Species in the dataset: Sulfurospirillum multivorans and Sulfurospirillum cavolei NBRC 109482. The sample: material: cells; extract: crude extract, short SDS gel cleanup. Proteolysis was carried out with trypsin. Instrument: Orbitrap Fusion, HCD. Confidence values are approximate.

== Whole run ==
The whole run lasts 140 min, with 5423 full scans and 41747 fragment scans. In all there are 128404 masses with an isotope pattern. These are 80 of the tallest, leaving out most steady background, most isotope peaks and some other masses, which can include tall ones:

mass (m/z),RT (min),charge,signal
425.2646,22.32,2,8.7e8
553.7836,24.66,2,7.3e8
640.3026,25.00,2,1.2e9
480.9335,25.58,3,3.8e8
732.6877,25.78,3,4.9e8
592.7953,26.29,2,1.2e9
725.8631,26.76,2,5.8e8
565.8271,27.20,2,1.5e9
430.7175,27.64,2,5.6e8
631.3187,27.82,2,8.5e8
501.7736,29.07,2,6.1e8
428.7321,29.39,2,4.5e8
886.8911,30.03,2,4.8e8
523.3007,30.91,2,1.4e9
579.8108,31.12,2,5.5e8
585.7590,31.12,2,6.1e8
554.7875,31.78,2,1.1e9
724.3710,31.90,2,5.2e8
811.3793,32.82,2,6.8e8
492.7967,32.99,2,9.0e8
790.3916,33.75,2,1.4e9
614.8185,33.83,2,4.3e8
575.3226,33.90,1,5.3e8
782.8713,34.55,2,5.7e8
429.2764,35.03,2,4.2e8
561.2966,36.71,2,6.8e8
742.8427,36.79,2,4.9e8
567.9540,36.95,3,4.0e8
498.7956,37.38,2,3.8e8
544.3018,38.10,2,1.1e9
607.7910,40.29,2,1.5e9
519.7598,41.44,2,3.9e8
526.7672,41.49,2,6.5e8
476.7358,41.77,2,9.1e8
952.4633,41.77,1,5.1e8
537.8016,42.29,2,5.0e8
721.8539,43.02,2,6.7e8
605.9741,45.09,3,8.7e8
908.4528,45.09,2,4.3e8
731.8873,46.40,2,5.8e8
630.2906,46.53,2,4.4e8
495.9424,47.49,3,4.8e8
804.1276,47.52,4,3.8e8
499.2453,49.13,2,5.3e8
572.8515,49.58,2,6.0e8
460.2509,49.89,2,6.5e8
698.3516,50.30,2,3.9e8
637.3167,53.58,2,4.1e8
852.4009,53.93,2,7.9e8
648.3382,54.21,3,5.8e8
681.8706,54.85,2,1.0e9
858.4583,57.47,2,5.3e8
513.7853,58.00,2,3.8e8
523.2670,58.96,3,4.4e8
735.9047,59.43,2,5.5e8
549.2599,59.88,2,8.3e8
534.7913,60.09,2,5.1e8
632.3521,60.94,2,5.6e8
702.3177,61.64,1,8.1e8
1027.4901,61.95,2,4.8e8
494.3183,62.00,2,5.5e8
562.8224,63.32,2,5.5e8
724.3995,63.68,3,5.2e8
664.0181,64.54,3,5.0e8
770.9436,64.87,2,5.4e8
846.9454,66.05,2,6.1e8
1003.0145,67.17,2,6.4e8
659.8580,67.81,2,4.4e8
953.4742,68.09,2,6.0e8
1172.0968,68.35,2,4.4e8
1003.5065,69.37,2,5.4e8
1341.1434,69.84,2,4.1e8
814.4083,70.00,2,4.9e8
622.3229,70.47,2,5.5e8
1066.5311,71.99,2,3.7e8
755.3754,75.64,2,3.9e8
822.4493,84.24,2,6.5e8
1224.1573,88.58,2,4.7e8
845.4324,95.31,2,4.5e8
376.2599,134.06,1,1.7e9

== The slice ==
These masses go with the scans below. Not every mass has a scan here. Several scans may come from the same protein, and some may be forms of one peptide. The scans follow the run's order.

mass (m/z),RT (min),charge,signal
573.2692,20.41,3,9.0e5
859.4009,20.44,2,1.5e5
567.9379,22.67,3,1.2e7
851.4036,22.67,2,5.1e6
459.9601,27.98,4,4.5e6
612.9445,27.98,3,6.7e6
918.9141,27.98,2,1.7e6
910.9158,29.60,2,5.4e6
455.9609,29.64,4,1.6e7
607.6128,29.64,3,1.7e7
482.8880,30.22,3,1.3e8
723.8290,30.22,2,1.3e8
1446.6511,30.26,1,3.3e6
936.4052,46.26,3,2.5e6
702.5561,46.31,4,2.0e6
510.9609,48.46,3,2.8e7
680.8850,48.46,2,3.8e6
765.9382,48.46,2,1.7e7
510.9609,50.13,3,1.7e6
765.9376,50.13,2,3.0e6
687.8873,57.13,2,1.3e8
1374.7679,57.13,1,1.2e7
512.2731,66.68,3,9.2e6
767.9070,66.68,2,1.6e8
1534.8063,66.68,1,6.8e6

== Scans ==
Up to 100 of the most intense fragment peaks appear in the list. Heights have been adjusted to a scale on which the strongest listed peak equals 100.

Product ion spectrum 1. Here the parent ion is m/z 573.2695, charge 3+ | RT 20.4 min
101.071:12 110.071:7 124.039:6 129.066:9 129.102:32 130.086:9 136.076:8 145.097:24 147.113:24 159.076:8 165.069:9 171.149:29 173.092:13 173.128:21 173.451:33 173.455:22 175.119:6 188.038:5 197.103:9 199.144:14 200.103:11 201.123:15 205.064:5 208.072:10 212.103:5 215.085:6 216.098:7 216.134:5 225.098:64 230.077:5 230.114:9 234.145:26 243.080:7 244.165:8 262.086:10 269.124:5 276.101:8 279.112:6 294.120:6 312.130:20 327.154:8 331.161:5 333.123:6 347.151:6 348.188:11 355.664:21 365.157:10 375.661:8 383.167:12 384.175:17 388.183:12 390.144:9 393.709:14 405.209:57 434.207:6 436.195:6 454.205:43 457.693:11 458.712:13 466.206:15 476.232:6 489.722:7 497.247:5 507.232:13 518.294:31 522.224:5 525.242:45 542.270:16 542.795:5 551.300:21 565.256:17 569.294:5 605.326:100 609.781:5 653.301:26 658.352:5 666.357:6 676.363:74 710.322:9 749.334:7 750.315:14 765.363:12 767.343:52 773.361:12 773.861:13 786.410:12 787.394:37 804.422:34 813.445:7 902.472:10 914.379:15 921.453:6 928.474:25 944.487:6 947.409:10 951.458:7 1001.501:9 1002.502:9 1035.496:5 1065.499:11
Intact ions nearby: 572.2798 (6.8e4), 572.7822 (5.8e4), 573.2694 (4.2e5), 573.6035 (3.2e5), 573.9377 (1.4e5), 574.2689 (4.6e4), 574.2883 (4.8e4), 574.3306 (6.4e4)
Likeliest peptide: SHSAAAQGGM[Oxidation]QASLGNSK
Confidence: confident, 99%
Source protein: Fumarate reductase flavoprotein subunit (frdA, A0AA86AJI6)
Peak identities:
y1: 147.113
y2: 234.145
y3: 348.188
y4: 405.209
y5: 518.294
y6: 605.326
y7: 676.363
y8: 804.422
y9: 951.458
y9++: 476.232
y11: 1065.499
b2: 225.098
b3: 312.130
b4: 383.167
b5: 454.205
b6: 525.242
b7: 653.301
b7++: 327.154
b8: 710.322
b8++: 355.664
b9: 767.343
b9++: 384.175
b10: 914.379
b10++: 457.693
y1-H2O: 129.102
y1-NH3: 130.086
y2-H2O: 216.134
y3-NH3: 331.161
y4-NH3: 388.183
y7-H2O: 658.352
y8-H2O: 786.410
y8-NH3: 787.394
y8-H2O++: 393.709
y11-CH4SO: 1001.501
b3-H2O: 294.120
b4-H2O: 365.157
b5-H2O: 436.195
b6-H2O: 507.232
b8-NH3++: 347.151
b9-H2O: 749.334
b9-NH3: 750.315
b9-NH3++: 375.661
a2: 197.103
a6: 497.247
internal-SA: 159.076
internal-SL-CO: 173.128
internal-AQ: 200.103
internal-SL: 201.123
internal-GM[Oxidation]: 205.064
internal-SAA-H2O: 212.103
internal-SAA: 230.114
internal-GGM[Oxidation]: 262.086
internal-M[Oxidation]Q: 276.101
internal-GM[Oxidation]Q: 333.123
internal-QGGM[Oxidation]: 390.144
imm Q: 101.071
imm H: 110.071
y11-CH4SO isotope: 1002.502

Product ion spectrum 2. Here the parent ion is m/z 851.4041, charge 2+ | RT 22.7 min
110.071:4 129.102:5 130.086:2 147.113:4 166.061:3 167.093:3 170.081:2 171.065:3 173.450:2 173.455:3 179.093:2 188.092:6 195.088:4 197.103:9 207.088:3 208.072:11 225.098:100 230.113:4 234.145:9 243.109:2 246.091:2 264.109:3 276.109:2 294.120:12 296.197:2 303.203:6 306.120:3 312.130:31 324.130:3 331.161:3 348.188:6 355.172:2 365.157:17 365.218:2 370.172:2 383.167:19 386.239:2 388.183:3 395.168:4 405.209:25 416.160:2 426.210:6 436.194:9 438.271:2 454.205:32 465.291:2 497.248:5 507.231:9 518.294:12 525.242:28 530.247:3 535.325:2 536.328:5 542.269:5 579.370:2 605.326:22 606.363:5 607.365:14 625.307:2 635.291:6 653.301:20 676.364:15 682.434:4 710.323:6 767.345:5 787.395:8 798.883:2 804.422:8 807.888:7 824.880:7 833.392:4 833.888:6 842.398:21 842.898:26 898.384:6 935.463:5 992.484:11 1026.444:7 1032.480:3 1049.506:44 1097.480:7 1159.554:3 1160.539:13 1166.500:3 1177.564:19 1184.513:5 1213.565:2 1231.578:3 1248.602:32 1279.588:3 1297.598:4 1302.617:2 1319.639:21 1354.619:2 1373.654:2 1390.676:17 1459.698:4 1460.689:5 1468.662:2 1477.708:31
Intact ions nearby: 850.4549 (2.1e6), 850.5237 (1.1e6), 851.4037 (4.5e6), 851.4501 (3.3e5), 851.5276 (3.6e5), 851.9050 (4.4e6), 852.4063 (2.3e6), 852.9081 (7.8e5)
Compared with scan 1, this peptide measures about 15.99 Da lighter. Recurring here: scan 1's y1, y2, y3, y4, y5, y6, y7 and y8. Moved by the same mass: that scan's b10 to 898.384, y9 to 935.463, y11 to 1049.506.
Likeliest peptide: SHSAAAQGGMQASLGNSK
Confidence: confident, 99%
Source protein: Fumarate reductase flavoprotein subunit (frdA, A0AA86AJI6)
Peak identities:
y1: 147.113
y2: 234.145
y3: 348.188
y4: 405.209
y5: 518.294
y6: 605.326
y7: 676.364
y8: 804.422
y9: 935.463
y10: 992.484
y11: 1049.506
y12: 1177.564
y13: 1248.602
y14: 1319.639
y15: 1390.676
y16: 1477.708
y17++: 807.888
b2: 225.098
b3: 312.130
b4: 383.167
b5: 454.205
b6: 525.242
b7: 653.301
b8: 710.323
b9: 767.345
b10: 898.384
b11: 1026.444
b12: 1097.480
b13: 1184.513
b14: 1297.598
b15: 1354.619
b16: 1468.662
y1-H2O: 129.102
y1-NH3: 130.086
y3-NH3: 331.161
y4-NH3: 388.183
y8-NH3: 787.395
y11-NH3: 1032.480
y12-H2O: 1159.554
y12-NH3: 1160.539
y13-NH3: 1231.578
y14-NH3: 1302.617
y15-NH3: 1373.654
y16-H2O: 1459.698
y16-NH3: 1460.689
y17-H2O++: 798.883
b2-H2O: 207.088
b3-H2O: 294.120
b4-H2O: 365.157
b5-H2O: 436.194
b6-H2O: 507.231
b7-H2O: 635.291
b13-H2O: 1166.500
b14-H2O: 1279.588
a2: 197.103
a4: 355.172
a5: 426.210
a6: 497.248
a7: 625.307
parent-H2O++: 842.398
parent-NH3++: 842.898
internal-SAA: 230.113
internal-QGG: 243.109
internal-GGM: 246.091
imm H: 110.071

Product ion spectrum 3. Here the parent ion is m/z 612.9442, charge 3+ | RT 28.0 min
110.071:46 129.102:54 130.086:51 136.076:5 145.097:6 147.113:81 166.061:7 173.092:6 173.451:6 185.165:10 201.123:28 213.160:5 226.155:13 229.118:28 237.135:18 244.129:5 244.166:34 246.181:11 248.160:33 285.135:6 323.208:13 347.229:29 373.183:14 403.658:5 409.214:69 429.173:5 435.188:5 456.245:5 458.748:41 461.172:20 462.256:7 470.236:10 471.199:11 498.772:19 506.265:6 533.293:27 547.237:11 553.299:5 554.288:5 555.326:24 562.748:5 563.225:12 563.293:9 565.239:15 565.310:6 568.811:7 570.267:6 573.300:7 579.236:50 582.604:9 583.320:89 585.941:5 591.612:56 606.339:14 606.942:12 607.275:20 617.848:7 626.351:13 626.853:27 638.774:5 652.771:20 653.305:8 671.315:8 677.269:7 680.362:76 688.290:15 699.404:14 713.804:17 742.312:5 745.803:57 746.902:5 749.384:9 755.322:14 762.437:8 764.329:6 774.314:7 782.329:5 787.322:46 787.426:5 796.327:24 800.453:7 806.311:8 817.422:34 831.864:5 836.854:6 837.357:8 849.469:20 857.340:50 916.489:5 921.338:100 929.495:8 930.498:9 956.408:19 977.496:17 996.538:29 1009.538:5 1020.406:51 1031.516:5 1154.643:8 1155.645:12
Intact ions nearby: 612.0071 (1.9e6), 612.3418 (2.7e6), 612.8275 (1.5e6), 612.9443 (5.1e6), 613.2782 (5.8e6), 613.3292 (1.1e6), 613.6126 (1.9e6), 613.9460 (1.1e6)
Likeliest peptide: M[Oxidation]SRGDNEDVHFADTVK
Confidence: confident, 99%
Source protein: Fumarate reductase flavoprotein subunit (frdA, A0AA86AJI6)
Peak identities:
y1: 147.113
y2: 246.181
y3: 347.229
y4: 462.256
y5: 533.293
y6: 680.362
y7: 817.422
y7++: 409.214
y8: 916.489
y8++: 458.748
y9: 1031.516
b5: 563.225
b6: 677.269
b7: 806.311
b7++: 403.658
b8: 921.338
b8++: 461.172
b9: 1020.406
b10++: 579.236
b11++: 652.771
b12++: 688.290
b13++: 745.803
b14++: 796.327
y1-H2O: 129.102
y1-NH3: 130.086
b7-CH4SO: 742.312
b8-CH4SO: 857.340
b9-CH4SO: 956.408
b14-H2O++: 787.322
b15-H2O++: 836.854
parent-CH4SO+++: 591.612
parent-H2O+++: 606.942
parent-NH3+++: 607.275
internal-TV: 201.123
internal-VH: 237.135
internal-HF: 285.135
internal-FADT: 435.188
internal-HFAD: 471.199
imm H: 110.071
b15-H2O++ isotope: 837.357
Another precursor seems to contribute: VEFSGTKLDTK/2 at m/z 612.83, with b2 229.118, y2 248.160, b7 749.384, y7 762.437, y8 849.469, b9 977.496, y9 996.538

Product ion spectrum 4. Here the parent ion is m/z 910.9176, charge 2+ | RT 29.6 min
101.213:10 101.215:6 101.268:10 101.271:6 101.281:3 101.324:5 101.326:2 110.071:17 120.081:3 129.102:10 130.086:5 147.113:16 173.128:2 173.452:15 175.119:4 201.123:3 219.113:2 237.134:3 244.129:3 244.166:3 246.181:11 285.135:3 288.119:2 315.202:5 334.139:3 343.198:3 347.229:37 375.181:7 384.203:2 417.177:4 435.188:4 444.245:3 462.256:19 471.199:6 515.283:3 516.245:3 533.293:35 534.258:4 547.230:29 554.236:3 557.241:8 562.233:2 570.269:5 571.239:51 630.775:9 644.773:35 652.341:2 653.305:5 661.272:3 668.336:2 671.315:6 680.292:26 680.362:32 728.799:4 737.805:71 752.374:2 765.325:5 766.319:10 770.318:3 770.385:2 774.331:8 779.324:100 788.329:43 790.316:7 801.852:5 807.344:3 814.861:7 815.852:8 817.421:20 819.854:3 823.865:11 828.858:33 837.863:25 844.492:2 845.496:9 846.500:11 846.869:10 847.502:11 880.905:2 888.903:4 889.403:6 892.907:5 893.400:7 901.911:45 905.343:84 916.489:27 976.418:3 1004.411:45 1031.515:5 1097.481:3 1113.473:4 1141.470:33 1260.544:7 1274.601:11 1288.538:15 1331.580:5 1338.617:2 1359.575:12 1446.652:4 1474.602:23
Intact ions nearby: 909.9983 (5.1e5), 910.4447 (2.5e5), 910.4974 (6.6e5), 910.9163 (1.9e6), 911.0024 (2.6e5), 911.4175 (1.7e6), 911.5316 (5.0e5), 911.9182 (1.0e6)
Compared with scan 3, this peptide measures about 15.99 Da lighter. The peaks in common include scan 3's y2, y3, y4, y5, y6, y7, y8 and y9. Shifted by that mass: scan 3's b5 to 547.230, b6 to 661.272, b7 to 790.316, b8 to 905.343, b9 to 1004.411.
Likeliest peptide: MSRGDNEDVHFADTVK
Confidence: confident, 99%
Source protein: Fumarate reductase flavoprotein subunit (frdA, A0AA86AJI6)
Peak identities:
y1: 147.113
y2: 246.181
y3: 347.229
y4: 462.256
y5: 533.293
y6: 680.362
y7: 817.421
y8: 916.489
y9: 1031.515
y11: 1274.601
y13: 1446.652
b3: 375.181
b5: 547.230
b6: 661.272
b7: 790.316
b8: 905.343
b9: 1004.411
b10: 1141.470
b10++: 571.239
b11: 1288.538
b11++: 644.773
b12: 1359.575
b12++: 680.292
b13: 1474.602
b13++: 737.805
b14++: 788.329
b15++: 837.863
y1-H2O: 129.102
y1-NH3: 130.086
y4-H2O: 444.245
y5-H2O: 515.283
b10-H2O++: 562.233
b13-H2O++: 728.799
b14-H2O++: 779.324
b15-H2O++: 828.858
a9: 976.418
a10: 1113.473
a11: 1260.544
a12: 1331.580
parent-H2O++: 901.911
internal-TV-CO: 173.128
internal-TV: 201.123
internal-FA: 219.113
internal-VH: 237.134
internal-HF: 285.135
internal-ADT: 288.119
internal-FAD: 334.139
internal-VHF: 384.203
internal-FADT: 435.188
internal-HFAD: 471.199
imm H: 110.071
imm F: 120.081

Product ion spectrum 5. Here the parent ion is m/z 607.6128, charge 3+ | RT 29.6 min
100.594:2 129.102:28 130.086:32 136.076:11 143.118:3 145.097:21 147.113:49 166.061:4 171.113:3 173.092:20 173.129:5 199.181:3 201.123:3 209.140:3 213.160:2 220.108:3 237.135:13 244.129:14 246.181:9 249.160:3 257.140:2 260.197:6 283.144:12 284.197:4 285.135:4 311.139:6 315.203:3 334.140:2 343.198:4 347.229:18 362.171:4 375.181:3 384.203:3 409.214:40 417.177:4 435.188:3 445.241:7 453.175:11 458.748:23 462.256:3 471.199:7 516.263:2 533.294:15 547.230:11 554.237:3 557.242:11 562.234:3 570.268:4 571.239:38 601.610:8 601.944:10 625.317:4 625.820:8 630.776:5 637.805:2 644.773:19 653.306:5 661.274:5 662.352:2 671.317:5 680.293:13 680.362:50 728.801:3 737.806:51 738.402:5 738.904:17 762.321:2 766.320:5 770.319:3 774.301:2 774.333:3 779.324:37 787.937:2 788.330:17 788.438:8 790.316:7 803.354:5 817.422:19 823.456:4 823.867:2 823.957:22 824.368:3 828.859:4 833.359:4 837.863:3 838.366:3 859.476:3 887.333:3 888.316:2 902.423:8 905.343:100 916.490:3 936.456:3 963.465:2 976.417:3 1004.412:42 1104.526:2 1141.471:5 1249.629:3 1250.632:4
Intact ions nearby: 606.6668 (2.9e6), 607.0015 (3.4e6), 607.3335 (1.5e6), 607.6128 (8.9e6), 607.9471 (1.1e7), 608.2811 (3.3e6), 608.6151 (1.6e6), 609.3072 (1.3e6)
The same neutral mass as scan 4, at another charge and at about the same time. Shared peaks include scan 4's y1, y2, y3, y4, y5, y6, y7 and y8.
Likeliest peptide: MSRGDNEDVHFADTVK
Confidence: confident, 99%
Source protein: Fumarate reductase flavoprotein subunit (frdA, A0AA86AJI6)
Peak identities:
y1: 147.113
y2: 246.181
y3: 347.229
y4: 462.256
y5: 533.294
y6: 680.362
y7: 817.422
y7++: 409.214
y8: 916.490
y8++: 458.748
y9++: 516.263
y11++: 637.805
b3: 375.181
b5: 547.230
b6: 661.274
b7: 790.316
b8: 905.343
b8++: 453.175
b9: 1004.412
b10: 1141.471
b10++: 571.239
b11++: 644.773
b12++: 680.293
b13++: 737.806
b14++: 788.330
b15++: 837.863
y1-H2O: 129.102
y1-NH3: 130.086
y6-H2O: 662.352
b8-H2O: 887.333
b8-NH3: 888.316
b10-H2O++: 562.234
b13-H2O++: 728.801
b14-H2O++: 779.324
b15-H2O++: 828.859
a7: 762.321
a9: 976.417
parent-H2O+++: 601.610
parent-NH3+++: 601.944
internal-TV-CO: 173.129
internal-TV: 201.123
internal-VH-CO: 209.140
internal-VH: 237.135
internal-HF-CO: 257.140
internal-HF: 285.135
internal-FAD: 334.140
internal-VHF: 384.203
internal-FADT: 435.188
internal-HFAD: 471.199
b15++ isotope: 838.366

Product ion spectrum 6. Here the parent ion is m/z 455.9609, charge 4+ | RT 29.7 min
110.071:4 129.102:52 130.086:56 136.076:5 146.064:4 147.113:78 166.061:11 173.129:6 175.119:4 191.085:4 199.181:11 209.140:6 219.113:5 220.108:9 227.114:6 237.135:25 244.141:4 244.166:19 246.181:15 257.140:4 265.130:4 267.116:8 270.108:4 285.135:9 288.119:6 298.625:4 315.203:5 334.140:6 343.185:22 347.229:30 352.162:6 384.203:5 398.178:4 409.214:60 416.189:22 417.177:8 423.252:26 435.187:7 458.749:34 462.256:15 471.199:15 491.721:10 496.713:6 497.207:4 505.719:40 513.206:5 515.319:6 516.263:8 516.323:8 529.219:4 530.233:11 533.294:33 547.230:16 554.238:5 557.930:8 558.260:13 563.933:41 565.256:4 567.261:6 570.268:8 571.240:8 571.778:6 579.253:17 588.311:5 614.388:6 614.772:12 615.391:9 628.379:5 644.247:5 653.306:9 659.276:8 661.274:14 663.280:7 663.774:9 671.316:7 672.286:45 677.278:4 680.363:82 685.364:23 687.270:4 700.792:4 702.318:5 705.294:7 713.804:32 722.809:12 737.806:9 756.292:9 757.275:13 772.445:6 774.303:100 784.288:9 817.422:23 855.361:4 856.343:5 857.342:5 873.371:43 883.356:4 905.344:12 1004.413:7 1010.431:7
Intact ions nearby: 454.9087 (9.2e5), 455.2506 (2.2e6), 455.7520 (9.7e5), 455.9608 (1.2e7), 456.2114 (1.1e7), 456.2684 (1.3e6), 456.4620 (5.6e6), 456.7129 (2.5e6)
Same neutral mass as scan 5, in a different charge state and at about the same time. The peaks in common include that scan's y3, y4, y5, y6, y7, y7++, y8++ and y9++.
Likeliest peptide: MSRGDNEDVHFADTVK
Confidence: confident, 99%
Source protein: Fumarate reductase flavoprotein subunit (frdA, A0AA86AJI6)
Peak identities:
y1: 147.113
y2: 246.181
y3: 347.229
y4: 462.256
y5: 533.294
y6: 680.363
y7: 817.422
y7++: 409.214
y8++: 458.749
y9++: 516.263
y15+++: 563.933
b5: 547.230
b6: 661.274
b8: 905.344
b9: 1004.413
b10++: 571.240
b13++: 737.806
y1-H2O: 129.102
y1-NH3: 130.086
y10-H2O++: 571.778
b5-H2O: 529.219
b6-NH3: 644.247
a2: 191.085
internal-ADT-H2O: 270.108
internal-ADT: 288.119
internal-FAD: 334.140
internal-DVH: 352.162
internal-VHF: 384.203
internal-SRGD: 416.189
internal-FADT: 435.187
internal-HFAD: 471.199
imm H: 110.071

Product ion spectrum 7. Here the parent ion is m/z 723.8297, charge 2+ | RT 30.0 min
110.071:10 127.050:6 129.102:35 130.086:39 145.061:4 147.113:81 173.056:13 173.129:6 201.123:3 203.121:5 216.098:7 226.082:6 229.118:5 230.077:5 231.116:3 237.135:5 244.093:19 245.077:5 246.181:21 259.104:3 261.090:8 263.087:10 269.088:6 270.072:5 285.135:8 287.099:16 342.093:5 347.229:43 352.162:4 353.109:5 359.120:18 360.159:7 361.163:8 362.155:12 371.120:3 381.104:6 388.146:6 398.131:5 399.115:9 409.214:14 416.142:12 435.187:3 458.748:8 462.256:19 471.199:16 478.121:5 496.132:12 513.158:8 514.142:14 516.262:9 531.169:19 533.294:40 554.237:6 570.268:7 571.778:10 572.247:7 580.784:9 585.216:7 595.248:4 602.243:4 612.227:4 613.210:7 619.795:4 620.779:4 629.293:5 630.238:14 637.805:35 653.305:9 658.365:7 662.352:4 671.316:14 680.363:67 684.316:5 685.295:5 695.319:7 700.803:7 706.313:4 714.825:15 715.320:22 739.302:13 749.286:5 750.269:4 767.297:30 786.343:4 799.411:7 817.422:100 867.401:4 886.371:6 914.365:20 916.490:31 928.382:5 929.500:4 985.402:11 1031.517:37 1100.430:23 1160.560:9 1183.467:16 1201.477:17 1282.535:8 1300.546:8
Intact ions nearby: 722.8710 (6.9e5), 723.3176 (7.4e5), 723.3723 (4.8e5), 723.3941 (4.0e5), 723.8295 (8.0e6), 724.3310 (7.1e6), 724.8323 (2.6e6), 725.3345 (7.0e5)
Compared with scan 6, this peptide measures about 374.17 Da lighter. Recurring here: scan 6's y3, y4, y5, y6, y7, y7++, y8++ and y9++. Shifted by that mass: scan 6's b5 to 173.056 (b2 here), b6 to 287.099 (b3 here), b8 to 531.169 (b5 here), b9 to 630.238 (b6 here).
Likeliest peptide: GDNEDVHFADTVK
Confidence: confident, 99%
Source protein: Fumarate reductase flavoprotein subunit (frdA, A0AA86AJI6)
Peak identities:
y1: 147.113
y2: 246.181
y3: 347.229
y4: 462.256
y5: 533.294
y6: 680.363
y7: 817.422
y7++: 409.214
y8: 916.490
y8++: 458.748
y9: 1031.517
y9++: 516.262
y10: 1160.560
y10++: 580.784
y11++: 637.805
y12++: 695.319
b2: 173.056
b3: 287.099
b4: 416.142
b5: 531.169
b6: 630.238
b7: 767.297
b8: 914.365
b9: 985.402
b10: 1100.430
b11: 1201.477
b12: 1300.546
y1-H2O: 129.102
y1-NH3: 130.086
y6-H2O: 662.352
y7-H2O: 799.411
y10-H2O++: 571.778
y11-NH3++: 629.293
b3-H2O: 269.088
b3-NH3: 270.072
b4-H2O: 398.131
b4-NH3: 399.115
b5-H2O: 513.158
b5-NH3: 514.142
b6-H2O: 612.227
b6-NH3: 613.210
b7-H2O: 749.286
b7-NH3: 750.269
b11-H2O: 1183.467
b12-H2O: 1282.535
a2: 145.061
a3: 259.104
a4: 388.146
a6: 602.243
a7: 739.302
a8: 886.371
parent-H2O++: 714.825
parent-NH3++: 715.320
internal-TV-CO: 173.129
internal-TV: 201.123
internal-NE-CO: 216.098
internal-NE-H2O: 226.082
internal-DN: 230.077
internal-VH: 237.135
internal-NE: 244.093
internal-ED: 245.077
internal-HF: 285.135
internal-DVH: 352.162
internal-DNE: 359.120
internal-FADT: 435.187
internal-HFAD: 471.199
imm H: 110.071

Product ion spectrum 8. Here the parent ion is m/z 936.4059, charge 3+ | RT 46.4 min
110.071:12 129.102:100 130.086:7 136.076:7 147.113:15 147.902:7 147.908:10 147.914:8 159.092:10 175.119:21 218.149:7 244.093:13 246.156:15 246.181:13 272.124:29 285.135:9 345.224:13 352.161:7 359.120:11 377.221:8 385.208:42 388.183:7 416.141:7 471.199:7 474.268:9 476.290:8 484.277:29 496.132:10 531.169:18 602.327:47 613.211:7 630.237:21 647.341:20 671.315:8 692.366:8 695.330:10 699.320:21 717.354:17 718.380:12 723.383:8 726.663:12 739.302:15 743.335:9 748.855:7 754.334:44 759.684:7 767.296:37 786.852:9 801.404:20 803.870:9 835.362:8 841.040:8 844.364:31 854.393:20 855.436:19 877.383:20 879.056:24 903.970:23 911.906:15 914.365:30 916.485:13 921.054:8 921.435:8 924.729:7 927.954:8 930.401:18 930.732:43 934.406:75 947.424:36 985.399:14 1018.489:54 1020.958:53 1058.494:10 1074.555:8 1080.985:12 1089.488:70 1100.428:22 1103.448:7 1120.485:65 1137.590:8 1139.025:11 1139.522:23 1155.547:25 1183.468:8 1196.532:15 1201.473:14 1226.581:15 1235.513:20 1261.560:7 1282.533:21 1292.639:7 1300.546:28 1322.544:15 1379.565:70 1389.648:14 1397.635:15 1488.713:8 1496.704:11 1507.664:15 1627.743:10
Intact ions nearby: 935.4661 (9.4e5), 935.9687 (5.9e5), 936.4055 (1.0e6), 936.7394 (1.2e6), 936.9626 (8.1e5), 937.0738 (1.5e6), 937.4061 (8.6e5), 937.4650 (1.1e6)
Relative to scan 7, this peptide measures about 1360.55 Da heavier. The peaks in common include that scan's b5, b6, b7, b8, b9, b10, b11 and b12. Moved by the same mass, divided by the ion's charge: scan 7's y1 to 1507.664 (y13 here), y7++ to 1089.488 (y19++ here), y8++ to 1139.025 (y20++ here), y9++ to 1196.532 (y21++ here).
Likeliest peptide: GDNEDVHFADTVKGSDWGC[Carbamidomethyl]DQEVAR
Confidence: confident, 99%
Source protein: Fumarate reductase flavoprotein subunit (frdA, A0AA86AJI6)
Peak identities:
y1: 175.119
y2: 246.156
y3: 345.224
y4: 474.268
y5: 602.327
y6: 717.354
y7: 877.383
y8: 934.406
y9: 1120.485
y10: 1235.513
y11: 1322.544
y12: 1379.565
y13: 1507.664
y13++: 754.334
y14++: 803.870
y15++: 854.393
y16++: 911.906
y17++: 947.424
y18++: 1020.958
y19++: 1089.488
y20++: 1139.025
y21++: 1196.532
y22+++: 841.040
y23+++: 879.056
b4: 416.141
b5: 531.169
b6: 630.237
b7: 767.296
b8: 914.365
b9: 985.399
b10: 1100.428
b11: 1201.473
b12: 1300.546
b14++: 743.335
b15++: 786.852
b16++: 844.364
b20++: 1103.448
y19-NH3++: 1080.985
b6-NH3: 613.211
b11-H2O: 1183.468
b12-H2O: 1282.533
b16-H2O++: 835.362
a7: 739.302
parent-H2O+++: 930.401
parent-NH3+++: 930.732
internal-NE: 244.093
internal-HF: 285.135
internal-DVH: 352.161
internal-DNE: 359.120
internal-KGSD: 388.183
internal-HFAD: 471.199
imm H: 110.071
imm W: 159.092
y20++ isotope: 1139.522

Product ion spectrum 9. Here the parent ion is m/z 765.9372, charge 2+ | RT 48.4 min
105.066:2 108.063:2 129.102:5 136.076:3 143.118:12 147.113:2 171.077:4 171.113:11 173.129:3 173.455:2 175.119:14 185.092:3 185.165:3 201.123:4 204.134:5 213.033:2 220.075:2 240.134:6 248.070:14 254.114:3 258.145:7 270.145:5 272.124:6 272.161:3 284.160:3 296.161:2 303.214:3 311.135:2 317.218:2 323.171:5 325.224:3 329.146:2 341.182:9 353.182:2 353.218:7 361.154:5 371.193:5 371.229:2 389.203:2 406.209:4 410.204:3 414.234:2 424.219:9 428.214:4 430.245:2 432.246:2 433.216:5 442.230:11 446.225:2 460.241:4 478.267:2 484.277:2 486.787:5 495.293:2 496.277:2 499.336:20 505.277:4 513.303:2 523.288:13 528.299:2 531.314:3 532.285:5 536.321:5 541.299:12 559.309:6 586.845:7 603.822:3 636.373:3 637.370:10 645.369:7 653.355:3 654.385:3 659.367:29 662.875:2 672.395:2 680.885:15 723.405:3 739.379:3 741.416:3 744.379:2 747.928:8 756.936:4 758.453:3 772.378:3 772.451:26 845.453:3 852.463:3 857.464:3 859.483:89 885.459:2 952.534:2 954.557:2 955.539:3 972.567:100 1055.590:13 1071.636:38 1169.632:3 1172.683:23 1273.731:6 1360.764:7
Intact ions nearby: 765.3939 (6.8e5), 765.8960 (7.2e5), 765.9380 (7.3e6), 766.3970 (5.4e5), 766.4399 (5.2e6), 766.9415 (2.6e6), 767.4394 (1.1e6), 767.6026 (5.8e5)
Likeliest peptide: GLSTTVLSLC[Carbamidomethyl]PVKR
Confidence: confident, 99%
Source protein: Fumarate reductase flavoprotein subunit (frdA, A0AA86AJI6)
Peak identities:
y1: 175.119
y2: 303.214
y4: 499.336
y5: 659.367
y6: 772.451
y7: 859.483
y7++: 430.245
y8: 972.567
y8++: 486.787
y9: 1071.636
y9++: 536.321
y10: 1172.683
y10++: 586.845
y11: 1273.731
y11++: 637.370
y12: 1360.764
y12++: 680.885
b2: 171.113
b3: 258.145
b5: 460.241
b6: 559.309
b7: 672.395
y8-H2O: 954.557
y8-NH3: 955.539
b3-H2O: 240.134
b4-H2O: 341.182
b5-H2O: 442.230
b6-H2O: 541.299
b7-H2O: 654.385
b8-H2O: 741.416
a2: 143.118
a5: 432.246
a6: 531.314
parent-H2O++: 756.936
internal-LS-CO: 173.129
internal-LS: 201.123
internal-PVK: 325.224
internal-STTV: 389.203
Another precursor seems to contribute: SC[Carbamidomethyl]LNPLYHVEIGK/2 at m/z 765.39, with y1 147.113, y2 204.134, b2 248.070, y3 317.218, b3 361.154, y7 845.453, y9 1055.590, y10 1169.632

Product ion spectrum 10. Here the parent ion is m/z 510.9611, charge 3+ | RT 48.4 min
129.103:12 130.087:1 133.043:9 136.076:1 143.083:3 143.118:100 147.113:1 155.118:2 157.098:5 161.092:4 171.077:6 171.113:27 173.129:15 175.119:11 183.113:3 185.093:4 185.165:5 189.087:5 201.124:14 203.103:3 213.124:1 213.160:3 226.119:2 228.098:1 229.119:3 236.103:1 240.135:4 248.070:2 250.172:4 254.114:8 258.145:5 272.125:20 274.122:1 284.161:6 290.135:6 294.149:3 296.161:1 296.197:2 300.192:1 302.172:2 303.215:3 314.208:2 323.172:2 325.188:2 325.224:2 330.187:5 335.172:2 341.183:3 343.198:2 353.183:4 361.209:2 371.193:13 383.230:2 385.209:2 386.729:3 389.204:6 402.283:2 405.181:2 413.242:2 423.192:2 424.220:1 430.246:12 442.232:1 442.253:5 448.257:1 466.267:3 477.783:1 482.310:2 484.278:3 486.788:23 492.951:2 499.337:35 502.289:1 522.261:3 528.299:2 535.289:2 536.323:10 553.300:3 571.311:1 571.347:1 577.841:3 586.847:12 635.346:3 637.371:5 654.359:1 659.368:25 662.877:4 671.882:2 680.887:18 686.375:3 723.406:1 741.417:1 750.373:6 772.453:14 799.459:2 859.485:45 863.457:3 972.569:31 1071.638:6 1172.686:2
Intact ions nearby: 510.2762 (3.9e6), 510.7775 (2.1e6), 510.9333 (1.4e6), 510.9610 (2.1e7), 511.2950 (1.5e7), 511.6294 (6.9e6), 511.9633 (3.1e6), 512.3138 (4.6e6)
The same neutral mass as scan 9, at another charge and at about the same time. Recurring here: scan 9's y8, y8++, y9, y9++, y10, y10++, y11++ and y12++.
Likeliest peptide: GLSTTVLSLC[Carbamidomethyl]PVKR
Confidence: confident, 99%
Source protein: Fumarate reductase flavoprotein subunit (frdA, A0AA86AJI6)
Peak identities:
y1: 175.119
y2: 303.215
y3: 402.283
y4: 499.337
y4++: 250.172
y5: 659.368
y5++: 330.187
y6: 772.453
y6++: 386.729
y7: 859.485
y7++: 430.246
y8: 972.569
y8++: 486.788
y9: 1071.638
y9++: 536.323
y10: 1172.686
y10++: 586.847
y11++: 637.371
y12++: 680.887
b2: 171.113
b3: 258.145
y4-NH3: 482.310
y8-H2O++: 477.783
y10-H2O++: 577.841
y12-H2O++: 671.882
b3-H2O: 240.135
b4-H2O: 341.183
b5-H2O: 442.232
b8-H2O: 741.417
a2: 143.118
internal-ST-CO: 161.092
internal-ST-H2O: 171.077
internal-LS-CO: 173.129
internal-LS-H2O: 183.113
internal-TT-H2O: 185.093
internal-VL-CO: 185.165
internal-ST: 189.087
internal-LS: 201.124
internal-TT: 203.103
internal-VL: 213.160
internal-STT-H2O: 272.125
internal-LC[Carbamidomethyl]: 274.122
internal-LST-H2O: 284.161
internal-STT: 290.135
internal-TVL-H2O: 296.197
internal-VLS: 300.192
internal-LST: 302.172
internal-TVL: 314.208
internal-PVK: 325.224
internal-STTV: 389.204
imm C(cam): 133.043

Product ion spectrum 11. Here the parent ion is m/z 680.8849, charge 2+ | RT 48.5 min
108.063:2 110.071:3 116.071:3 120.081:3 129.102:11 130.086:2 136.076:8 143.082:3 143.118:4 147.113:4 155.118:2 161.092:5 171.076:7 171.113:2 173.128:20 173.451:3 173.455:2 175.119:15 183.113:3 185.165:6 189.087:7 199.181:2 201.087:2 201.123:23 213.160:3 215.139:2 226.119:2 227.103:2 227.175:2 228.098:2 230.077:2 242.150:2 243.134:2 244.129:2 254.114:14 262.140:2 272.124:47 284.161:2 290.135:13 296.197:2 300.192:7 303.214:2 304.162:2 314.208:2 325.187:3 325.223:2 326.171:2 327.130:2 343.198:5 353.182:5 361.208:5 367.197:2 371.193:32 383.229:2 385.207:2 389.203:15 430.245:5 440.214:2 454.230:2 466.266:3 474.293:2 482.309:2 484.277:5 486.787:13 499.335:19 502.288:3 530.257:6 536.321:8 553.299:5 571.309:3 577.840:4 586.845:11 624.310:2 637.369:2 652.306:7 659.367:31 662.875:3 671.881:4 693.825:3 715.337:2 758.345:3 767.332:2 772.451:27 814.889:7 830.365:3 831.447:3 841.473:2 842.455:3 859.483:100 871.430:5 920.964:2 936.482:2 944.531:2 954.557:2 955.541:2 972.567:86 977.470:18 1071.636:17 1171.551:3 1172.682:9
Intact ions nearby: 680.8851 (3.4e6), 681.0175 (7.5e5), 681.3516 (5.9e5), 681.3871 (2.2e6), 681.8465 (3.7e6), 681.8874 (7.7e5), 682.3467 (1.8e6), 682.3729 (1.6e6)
Relative to scan 9, the neutral mass is about 170.10 Da lighter. The two peak together, so the shorter may have broken off the longer in the ion source. Shared peaks include that scan's y7++, y8, y8++, y9, y9++, y10, y10++ and y11++. Moved by the same mass: that scan's b5 to 290.135 (b3 here), b6 to 389.203 (b4 here), b7 to 502.288 (b5 here).
Likeliest peptide: STTVLSLC[Carbamidomethyl]PVKR
Confidence: confident, 99%
Source protein: Fumarate reductase flavoprotein subunit (frdA, A0AA86AJI6)
Peak identities:
y1: 175.119
y2: 303.214
y4: 499.335
y5: 659.367
y6: 772.451
y7: 859.483
y7++: 430.245
y8: 972.567
y8++: 486.787
y9: 1071.636
y9++: 536.321
y10: 1172.682
y10++: 586.845
y11++: 637.369
b2: 189.087
b3: 290.135
b4: 389.203
b5: 502.288
y4-NH3: 482.309
y7-H2O: 841.473
y7-NH3: 842.455
y8-H2O: 954.557
y8-NH3: 955.541
y10-H2O++: 577.840
b2-H2O: 171.076
b3-H2O: 272.124
b4-H2O: 371.193
b5-H2O: 484.277
b6-H2O: 571.309
a2: 161.092
a3: 262.140
a4: 361.208
a5: 474.293
parent-H2O++: 671.881
internal-TV-CO: 173.128
internal-TV-H2O: 183.113
internal-VL-CO: 185.165
internal-TV: 201.123
internal-VL: 213.160
internal-TVL-H2O: 296.197
internal-VLS: 300.192
internal-TVL: 314.208
internal-PVK: 325.223

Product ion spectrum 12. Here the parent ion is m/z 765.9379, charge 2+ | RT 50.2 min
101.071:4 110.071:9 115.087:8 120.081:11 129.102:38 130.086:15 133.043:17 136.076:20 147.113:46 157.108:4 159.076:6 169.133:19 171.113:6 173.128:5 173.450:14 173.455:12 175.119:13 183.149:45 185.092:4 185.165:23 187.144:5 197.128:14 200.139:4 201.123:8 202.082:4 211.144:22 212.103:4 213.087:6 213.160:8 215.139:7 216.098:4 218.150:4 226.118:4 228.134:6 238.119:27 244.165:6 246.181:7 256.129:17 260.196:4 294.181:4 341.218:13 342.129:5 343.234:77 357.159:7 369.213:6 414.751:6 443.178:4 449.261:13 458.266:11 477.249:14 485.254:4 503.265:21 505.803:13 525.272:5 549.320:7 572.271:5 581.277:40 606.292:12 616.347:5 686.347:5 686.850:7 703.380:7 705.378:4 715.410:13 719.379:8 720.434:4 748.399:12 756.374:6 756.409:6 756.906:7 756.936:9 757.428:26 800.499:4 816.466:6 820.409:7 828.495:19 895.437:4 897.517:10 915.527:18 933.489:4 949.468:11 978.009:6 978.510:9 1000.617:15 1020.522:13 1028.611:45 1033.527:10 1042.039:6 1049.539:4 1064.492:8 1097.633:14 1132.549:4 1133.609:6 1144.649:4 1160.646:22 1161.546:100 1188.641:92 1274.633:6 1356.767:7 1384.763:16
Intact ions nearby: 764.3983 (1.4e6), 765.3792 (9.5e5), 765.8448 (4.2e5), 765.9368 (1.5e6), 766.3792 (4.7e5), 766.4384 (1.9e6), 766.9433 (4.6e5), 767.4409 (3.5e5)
Likeliest peptide: RGLSTTVLSLC[Carbamidomethyl]PVK
Confidence: confident, 99%
Source protein: Fumarate reductase flavoprotein subunit (frdA, A0AA86AJI6)
Peak identities:
y1: 147.113
y2: 246.181
y3: 343.234
y4: 503.265
y6: 703.380
y7: 816.466
b6: 616.347
b7: 715.410
b8: 828.495
b8++: 414.751
b9: 915.527
b9++: 458.266
b10: 1028.611
b11: 1188.641
b13: 1384.763
y1-H2O: 129.102
y1-NH3: 130.086
y4-H2O: 485.254
y13-H2O: 1356.767
b9-H2O: 897.517
b9-H2O++: 449.261
b10-H2O++: 505.803
a8: 800.499
a10: 1000.617
a11: 1160.646
parent-H2O++: 756.936
parent-NH3++: 757.428
internal-C[Carbamidomethyl]PV: 357.159
imm C(cam): 133.043

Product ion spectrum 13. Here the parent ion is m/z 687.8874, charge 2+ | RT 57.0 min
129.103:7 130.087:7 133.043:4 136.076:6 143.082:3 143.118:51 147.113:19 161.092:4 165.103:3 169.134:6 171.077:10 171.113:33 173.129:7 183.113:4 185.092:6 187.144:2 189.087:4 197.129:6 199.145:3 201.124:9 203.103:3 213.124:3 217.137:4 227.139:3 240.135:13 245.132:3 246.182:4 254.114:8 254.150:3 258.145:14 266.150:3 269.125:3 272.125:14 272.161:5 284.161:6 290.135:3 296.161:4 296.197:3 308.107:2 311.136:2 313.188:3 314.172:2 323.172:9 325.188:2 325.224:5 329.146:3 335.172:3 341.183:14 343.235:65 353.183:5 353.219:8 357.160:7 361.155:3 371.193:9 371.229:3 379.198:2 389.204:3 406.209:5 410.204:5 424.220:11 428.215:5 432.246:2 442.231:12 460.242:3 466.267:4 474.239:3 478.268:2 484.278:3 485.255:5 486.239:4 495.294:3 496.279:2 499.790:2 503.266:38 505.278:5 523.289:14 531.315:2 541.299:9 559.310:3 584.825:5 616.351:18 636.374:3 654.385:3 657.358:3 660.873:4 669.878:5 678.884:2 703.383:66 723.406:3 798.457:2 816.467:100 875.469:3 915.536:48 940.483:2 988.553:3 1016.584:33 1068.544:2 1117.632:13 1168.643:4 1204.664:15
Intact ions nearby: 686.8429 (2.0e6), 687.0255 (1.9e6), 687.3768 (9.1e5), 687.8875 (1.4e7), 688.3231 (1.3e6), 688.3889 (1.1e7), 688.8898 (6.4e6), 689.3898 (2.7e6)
Against scan 9, the neutral mass is about 156.10 Da lighter. Recurring here: that scan's b2, b3, b5 and b6. Shifted by that mass: scan 9's y2 to 147.113 (y1 here), y4 to 343.235 (y3 here), y5 to 503.266 (y4 here), y6 to 616.351 (y5 here), y7 to 703.383 (y6 here).
Likeliest peptide: GLSTTVLSLC[Carbamidomethyl]PVK
Confidence: confident, 99%
Source protein: Fumarate reductase flavoprotein subunit (frdA, A0AA86AJI6)
Peak identities:
y1: 147.113
y2: 246.182
y3: 343.235
y4: 503.266
y5: 616.351
y6: 703.383
y7: 816.467
y8: 915.536
y9: 1016.584
y10: 1117.632
y11: 1204.664
b2: 171.113
b3: 258.145
b5: 460.242
b6: 559.310
y1-H2O: 129.103
y1-NH3: 130.087
y3-H2O: 325.224
y4-H2O: 485.255
y4-NH3: 486.239
y7-H2O: 798.457
y9-H2O++: 499.790
b3-H2O: 240.135
b4-H2O: 341.183
b5-H2O: 442.231
b6-H2O: 541.299
b7-H2O: 654.385
a2: 143.118
a5: 432.246
a6: 531.315
parent-H2O++: 678.884
internal-ST-CO: 161.092
internal-PV-CO: 169.134
internal-ST-H2O: 171.077
internal-LS-CO: 173.129
internal-LS-H2O: 183.113
internal-TT-H2O: 185.092
internal-ST: 189.087
internal-PV: 197.129
internal-LS: 201.124
internal-TT: 203.103
internal-STT-H2O: 272.125
internal-STT: 290.135
internal-C[Carbamidomethyl]PV: 357.160
internal-SLC[Carbamidomethyl]: 361.155
internal-STTV: 389.204
internal-LSLC[Carbamidomethyl]: 474.239
imm C(cam): 133.043

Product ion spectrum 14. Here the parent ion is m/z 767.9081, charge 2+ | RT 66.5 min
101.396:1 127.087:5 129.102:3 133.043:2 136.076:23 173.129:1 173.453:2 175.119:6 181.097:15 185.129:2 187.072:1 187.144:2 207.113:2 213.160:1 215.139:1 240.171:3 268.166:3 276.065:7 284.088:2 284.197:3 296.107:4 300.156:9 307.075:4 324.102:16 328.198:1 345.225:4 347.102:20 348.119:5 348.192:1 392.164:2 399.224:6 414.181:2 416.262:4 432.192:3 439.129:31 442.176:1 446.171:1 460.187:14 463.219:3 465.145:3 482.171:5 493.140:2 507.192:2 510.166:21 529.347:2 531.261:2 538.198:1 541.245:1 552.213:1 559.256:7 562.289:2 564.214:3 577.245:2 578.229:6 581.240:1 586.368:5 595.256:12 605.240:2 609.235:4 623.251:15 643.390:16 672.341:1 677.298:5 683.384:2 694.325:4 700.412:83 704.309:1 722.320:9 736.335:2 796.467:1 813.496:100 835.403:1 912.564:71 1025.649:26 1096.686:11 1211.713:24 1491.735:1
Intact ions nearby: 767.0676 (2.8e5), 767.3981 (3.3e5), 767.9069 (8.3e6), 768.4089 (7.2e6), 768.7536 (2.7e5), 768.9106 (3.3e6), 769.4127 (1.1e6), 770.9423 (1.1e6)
Likeliest peptide: YC[Carbamidomethyl]DALVIGGGLAGLR
Confidence: confident, 99%
Source protein: Fumarate reductase flavoprotein subunit (frdA, A0AA86AJI6)
Peak identities:
y1: 175.119
y3: 345.225
y4: 416.262
y5: 529.347
y6: 586.368
y7: 643.390
y8: 700.412
y9: 813.496
y10: 912.564
y11: 1025.649
y12: 1096.686
y13: 1211.713
b2: 324.102
b3: 439.129
b4: 510.166
b5: 623.251
b6: 722.320
b7: 835.403
y3-NH3: 328.198
y8-NH3: 683.384
y9-NH3: 796.467
b5-H2O: 605.240
b6-H2O: 704.309
a2: 296.107
a4: 482.171
a5: 595.256
a6: 694.325
internal-AL: 185.129
internal-DA: 187.072
internal-LV: 213.160
internal-C[Carbamidomethyl]D: 276.065
internal-ALV: 284.197
internal-DAL: 300.156
internal-C[Carbamidomethyl]DA: 347.102
internal-DALV: 399.224
internal-C[Carbamidomethyl]DAL: 460.187
imm C(cam): 133.043
imm Y: 136.076

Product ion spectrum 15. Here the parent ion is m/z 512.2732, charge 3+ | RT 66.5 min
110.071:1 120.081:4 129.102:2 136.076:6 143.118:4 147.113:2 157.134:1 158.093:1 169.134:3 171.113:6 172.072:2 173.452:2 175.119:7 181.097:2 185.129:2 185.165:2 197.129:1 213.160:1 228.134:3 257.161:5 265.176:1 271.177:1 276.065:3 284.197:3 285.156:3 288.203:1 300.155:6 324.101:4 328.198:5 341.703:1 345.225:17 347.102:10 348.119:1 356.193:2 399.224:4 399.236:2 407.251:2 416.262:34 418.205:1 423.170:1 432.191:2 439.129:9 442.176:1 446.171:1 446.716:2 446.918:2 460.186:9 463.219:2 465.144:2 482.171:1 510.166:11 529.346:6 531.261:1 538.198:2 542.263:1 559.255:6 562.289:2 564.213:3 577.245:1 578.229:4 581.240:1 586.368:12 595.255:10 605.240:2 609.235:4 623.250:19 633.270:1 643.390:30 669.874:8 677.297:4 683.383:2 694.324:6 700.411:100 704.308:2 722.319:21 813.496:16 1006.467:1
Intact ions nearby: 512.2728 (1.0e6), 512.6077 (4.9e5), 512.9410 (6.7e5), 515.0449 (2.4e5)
The same neutral mass as scan 14, at another charge and at about the same time. Recurring here: scan 14's y1, y3, y4, y5, y6, y7, y8 and y9.
Likeliest peptide: YC[Carbamidomethyl]DALVIGGGLAGLR
Confidence: confident, 99%
Source protein: Fumarate reductase flavoprotein subunit (frdA, A0AA86AJI6)
Peak identities:
y1: 175.119
y2: 288.203
y3: 345.225
y4: 416.262
y5: 529.346
y5++: 265.176
y6: 586.368
y7: 643.390
y8: 700.411
y9: 813.496
y9++: 407.251
b2: 324.101
b3: 439.129
b4: 510.166
b5: 623.250
b6: 722.319
b10: 1006.467
y1-NH3: 158.093
y2-NH3: 271.177
y3-NH3: 328.198
y4-NH3: 399.236
y8-NH3: 683.383
b5-H2O: 605.240
b6-H2O: 704.308
a4: 482.171
a5: 595.255
a6: 694.324
internal-IG-CO: 143.118
internal-AL-CO: 157.134
internal-IG: 171.113
internal-GGG: 172.072
internal-AL: 185.129
internal-LV-CO: 185.165
internal-LV: 213.160
internal-IGG: 228.134
internal-C[Carbamidomethyl]D: 276.065
internal-ALV: 284.197
internal-IGGG: 285.156
internal-DAL: 300.155
internal-C[Carbamidomethyl]DA: 347.102
internal-DALV: 399.224
internal-C[Carbamidomethyl]DAL: 460.186
imm Y: 136.076

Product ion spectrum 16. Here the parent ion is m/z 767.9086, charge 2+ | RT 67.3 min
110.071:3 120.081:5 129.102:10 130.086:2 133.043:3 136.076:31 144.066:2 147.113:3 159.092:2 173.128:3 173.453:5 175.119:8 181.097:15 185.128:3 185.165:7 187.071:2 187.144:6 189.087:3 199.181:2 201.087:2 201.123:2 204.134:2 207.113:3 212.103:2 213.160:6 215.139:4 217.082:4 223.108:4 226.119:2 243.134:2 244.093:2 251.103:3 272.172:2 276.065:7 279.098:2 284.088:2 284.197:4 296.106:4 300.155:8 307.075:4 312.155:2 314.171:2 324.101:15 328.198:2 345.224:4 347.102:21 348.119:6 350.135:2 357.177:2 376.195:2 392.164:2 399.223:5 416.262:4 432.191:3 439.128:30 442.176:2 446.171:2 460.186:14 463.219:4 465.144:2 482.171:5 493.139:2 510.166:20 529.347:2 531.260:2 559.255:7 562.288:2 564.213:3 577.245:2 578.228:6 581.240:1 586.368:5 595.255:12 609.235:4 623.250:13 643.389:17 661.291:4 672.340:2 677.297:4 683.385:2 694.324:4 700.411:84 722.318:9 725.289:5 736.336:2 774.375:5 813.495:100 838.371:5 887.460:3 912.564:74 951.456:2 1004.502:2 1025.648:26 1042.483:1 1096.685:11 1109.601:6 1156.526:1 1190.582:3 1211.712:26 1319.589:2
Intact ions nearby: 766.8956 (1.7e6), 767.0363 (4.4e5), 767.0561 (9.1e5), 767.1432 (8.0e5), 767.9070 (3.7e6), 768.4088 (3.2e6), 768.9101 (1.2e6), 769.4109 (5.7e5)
The same precursor as scan 14. Recurring here: scan 14's y6, y7, y8, y9, y10, y11, y12 and y13.
Likeliest peptide: YC[Carbamidomethyl]DALVIGGGLAGLR
Confidence: confident, 99%
Source protein: Fumarate reductase flavoprotein subunit (frdA, A0AA86AJI6)
Peak identities:
y1: 175.119
y3: 345.224
y4: 416.262
y5: 529.347
y6: 586.368
y7: 643.389
y8: 700.411
y9: 813.495
y10: 912.564
y11: 1025.648
y12: 1096.685
y13: 1211.712
b2: 324.101
b3: 439.128
b4: 510.166
b5: 623.250
b6: 722.318
b12: 1190.582
y3-NH3: 328.198
y8-NH3: 683.385
a2: 296.106
a4: 482.171
a5: 595.255
a6: 694.324
internal-AL: 185.128
internal-LV-CO: 185.165
internal-DA: 187.071
internal-LV: 213.160
internal-C[Carbamidomethyl]D: 276.065
internal-ALV: 284.197
internal-DAL: 300.155
internal-C[Carbamidomethyl]DA: 347.102
internal-DALV: 399.223
internal-C[Carbamidomethyl]DAL: 460.186
imm C(cam): 133.043
imm Y: 136.076

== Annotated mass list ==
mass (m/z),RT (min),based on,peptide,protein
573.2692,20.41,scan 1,SHSAAAQGGM[Oxidation]QASLGNSK,frdA
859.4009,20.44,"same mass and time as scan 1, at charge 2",SHSAAAQGGM[Oxidation]QASLGNSK,frdA
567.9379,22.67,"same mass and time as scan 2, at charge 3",SHSAAAQGGMQASLGNSK,frdA
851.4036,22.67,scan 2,SHSAAAQGGMQASLGNSK,frdA
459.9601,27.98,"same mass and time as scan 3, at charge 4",M[Oxidation]SRGDNEDVHFADTVK,frdA
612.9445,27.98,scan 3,M[Oxidation]SRGDNEDVHFADTVK,frdA
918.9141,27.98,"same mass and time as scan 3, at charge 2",M[Oxidation]SRGDNEDVHFADTVK,frdA
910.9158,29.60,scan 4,MSRGDNEDVHFADTVK,frdA
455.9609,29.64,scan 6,MSRGDNEDVHFADTVK,frdA
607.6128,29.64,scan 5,MSRGDNEDVHFADTVK,frdA
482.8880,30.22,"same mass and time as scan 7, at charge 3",GDNEDVHFADTVK,frdA
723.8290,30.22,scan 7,GDNEDVHFADTVK,frdA
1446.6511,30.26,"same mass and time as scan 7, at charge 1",GDNEDVHFADTVK,frdA
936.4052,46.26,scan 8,GDNEDVHFADTVKGSDWGC[Carbamidomethyl]DQEVAR,frdA
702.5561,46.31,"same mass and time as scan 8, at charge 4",GDNEDVHFADTVKGSDWGC[Carbamidomethyl]DQEVAR,frdA
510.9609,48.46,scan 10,GLSTTVLSLC[Carbamidomethyl]PVKR,frdA
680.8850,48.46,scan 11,STTVLSLC[Carbamidomethyl]PVKR,frdA
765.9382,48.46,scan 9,GLSTTVLSLC[Carbamidomethyl]PVKR,frdA
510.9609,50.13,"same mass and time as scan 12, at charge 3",RGLSTTVLSLC[Carbamidomethyl]PVK,frdA
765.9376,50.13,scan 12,RGLSTTVLSLC[Carbamidomethyl]PVK,frdA
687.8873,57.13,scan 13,GLSTTVLSLC[Carbamidomethyl]PVK,frdA
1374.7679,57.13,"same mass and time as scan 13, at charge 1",GLSTTVLSLC[Carbamidomethyl]PVK,frdA
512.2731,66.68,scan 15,YC[Carbamidomethyl]DALVIGGGLAGLR,frdA
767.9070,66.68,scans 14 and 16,YC[Carbamidomethyl]DALVIGGGLAGLR,frdA
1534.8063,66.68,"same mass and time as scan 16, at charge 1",YC[Carbamidomethyl]DALVIGGGLAGLR,frdA

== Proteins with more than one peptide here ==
- Scans 1, 2, 3, 4, 5, 6, 7, 8, 9, 10, 11, 12, 13, 14, 15 and 16: 9 peptides of Fumarate reductase flavoprotein subunit (frdA, A0AA86AJI6). These scans cover residues 5-19 and 27-87 of its 661 residues.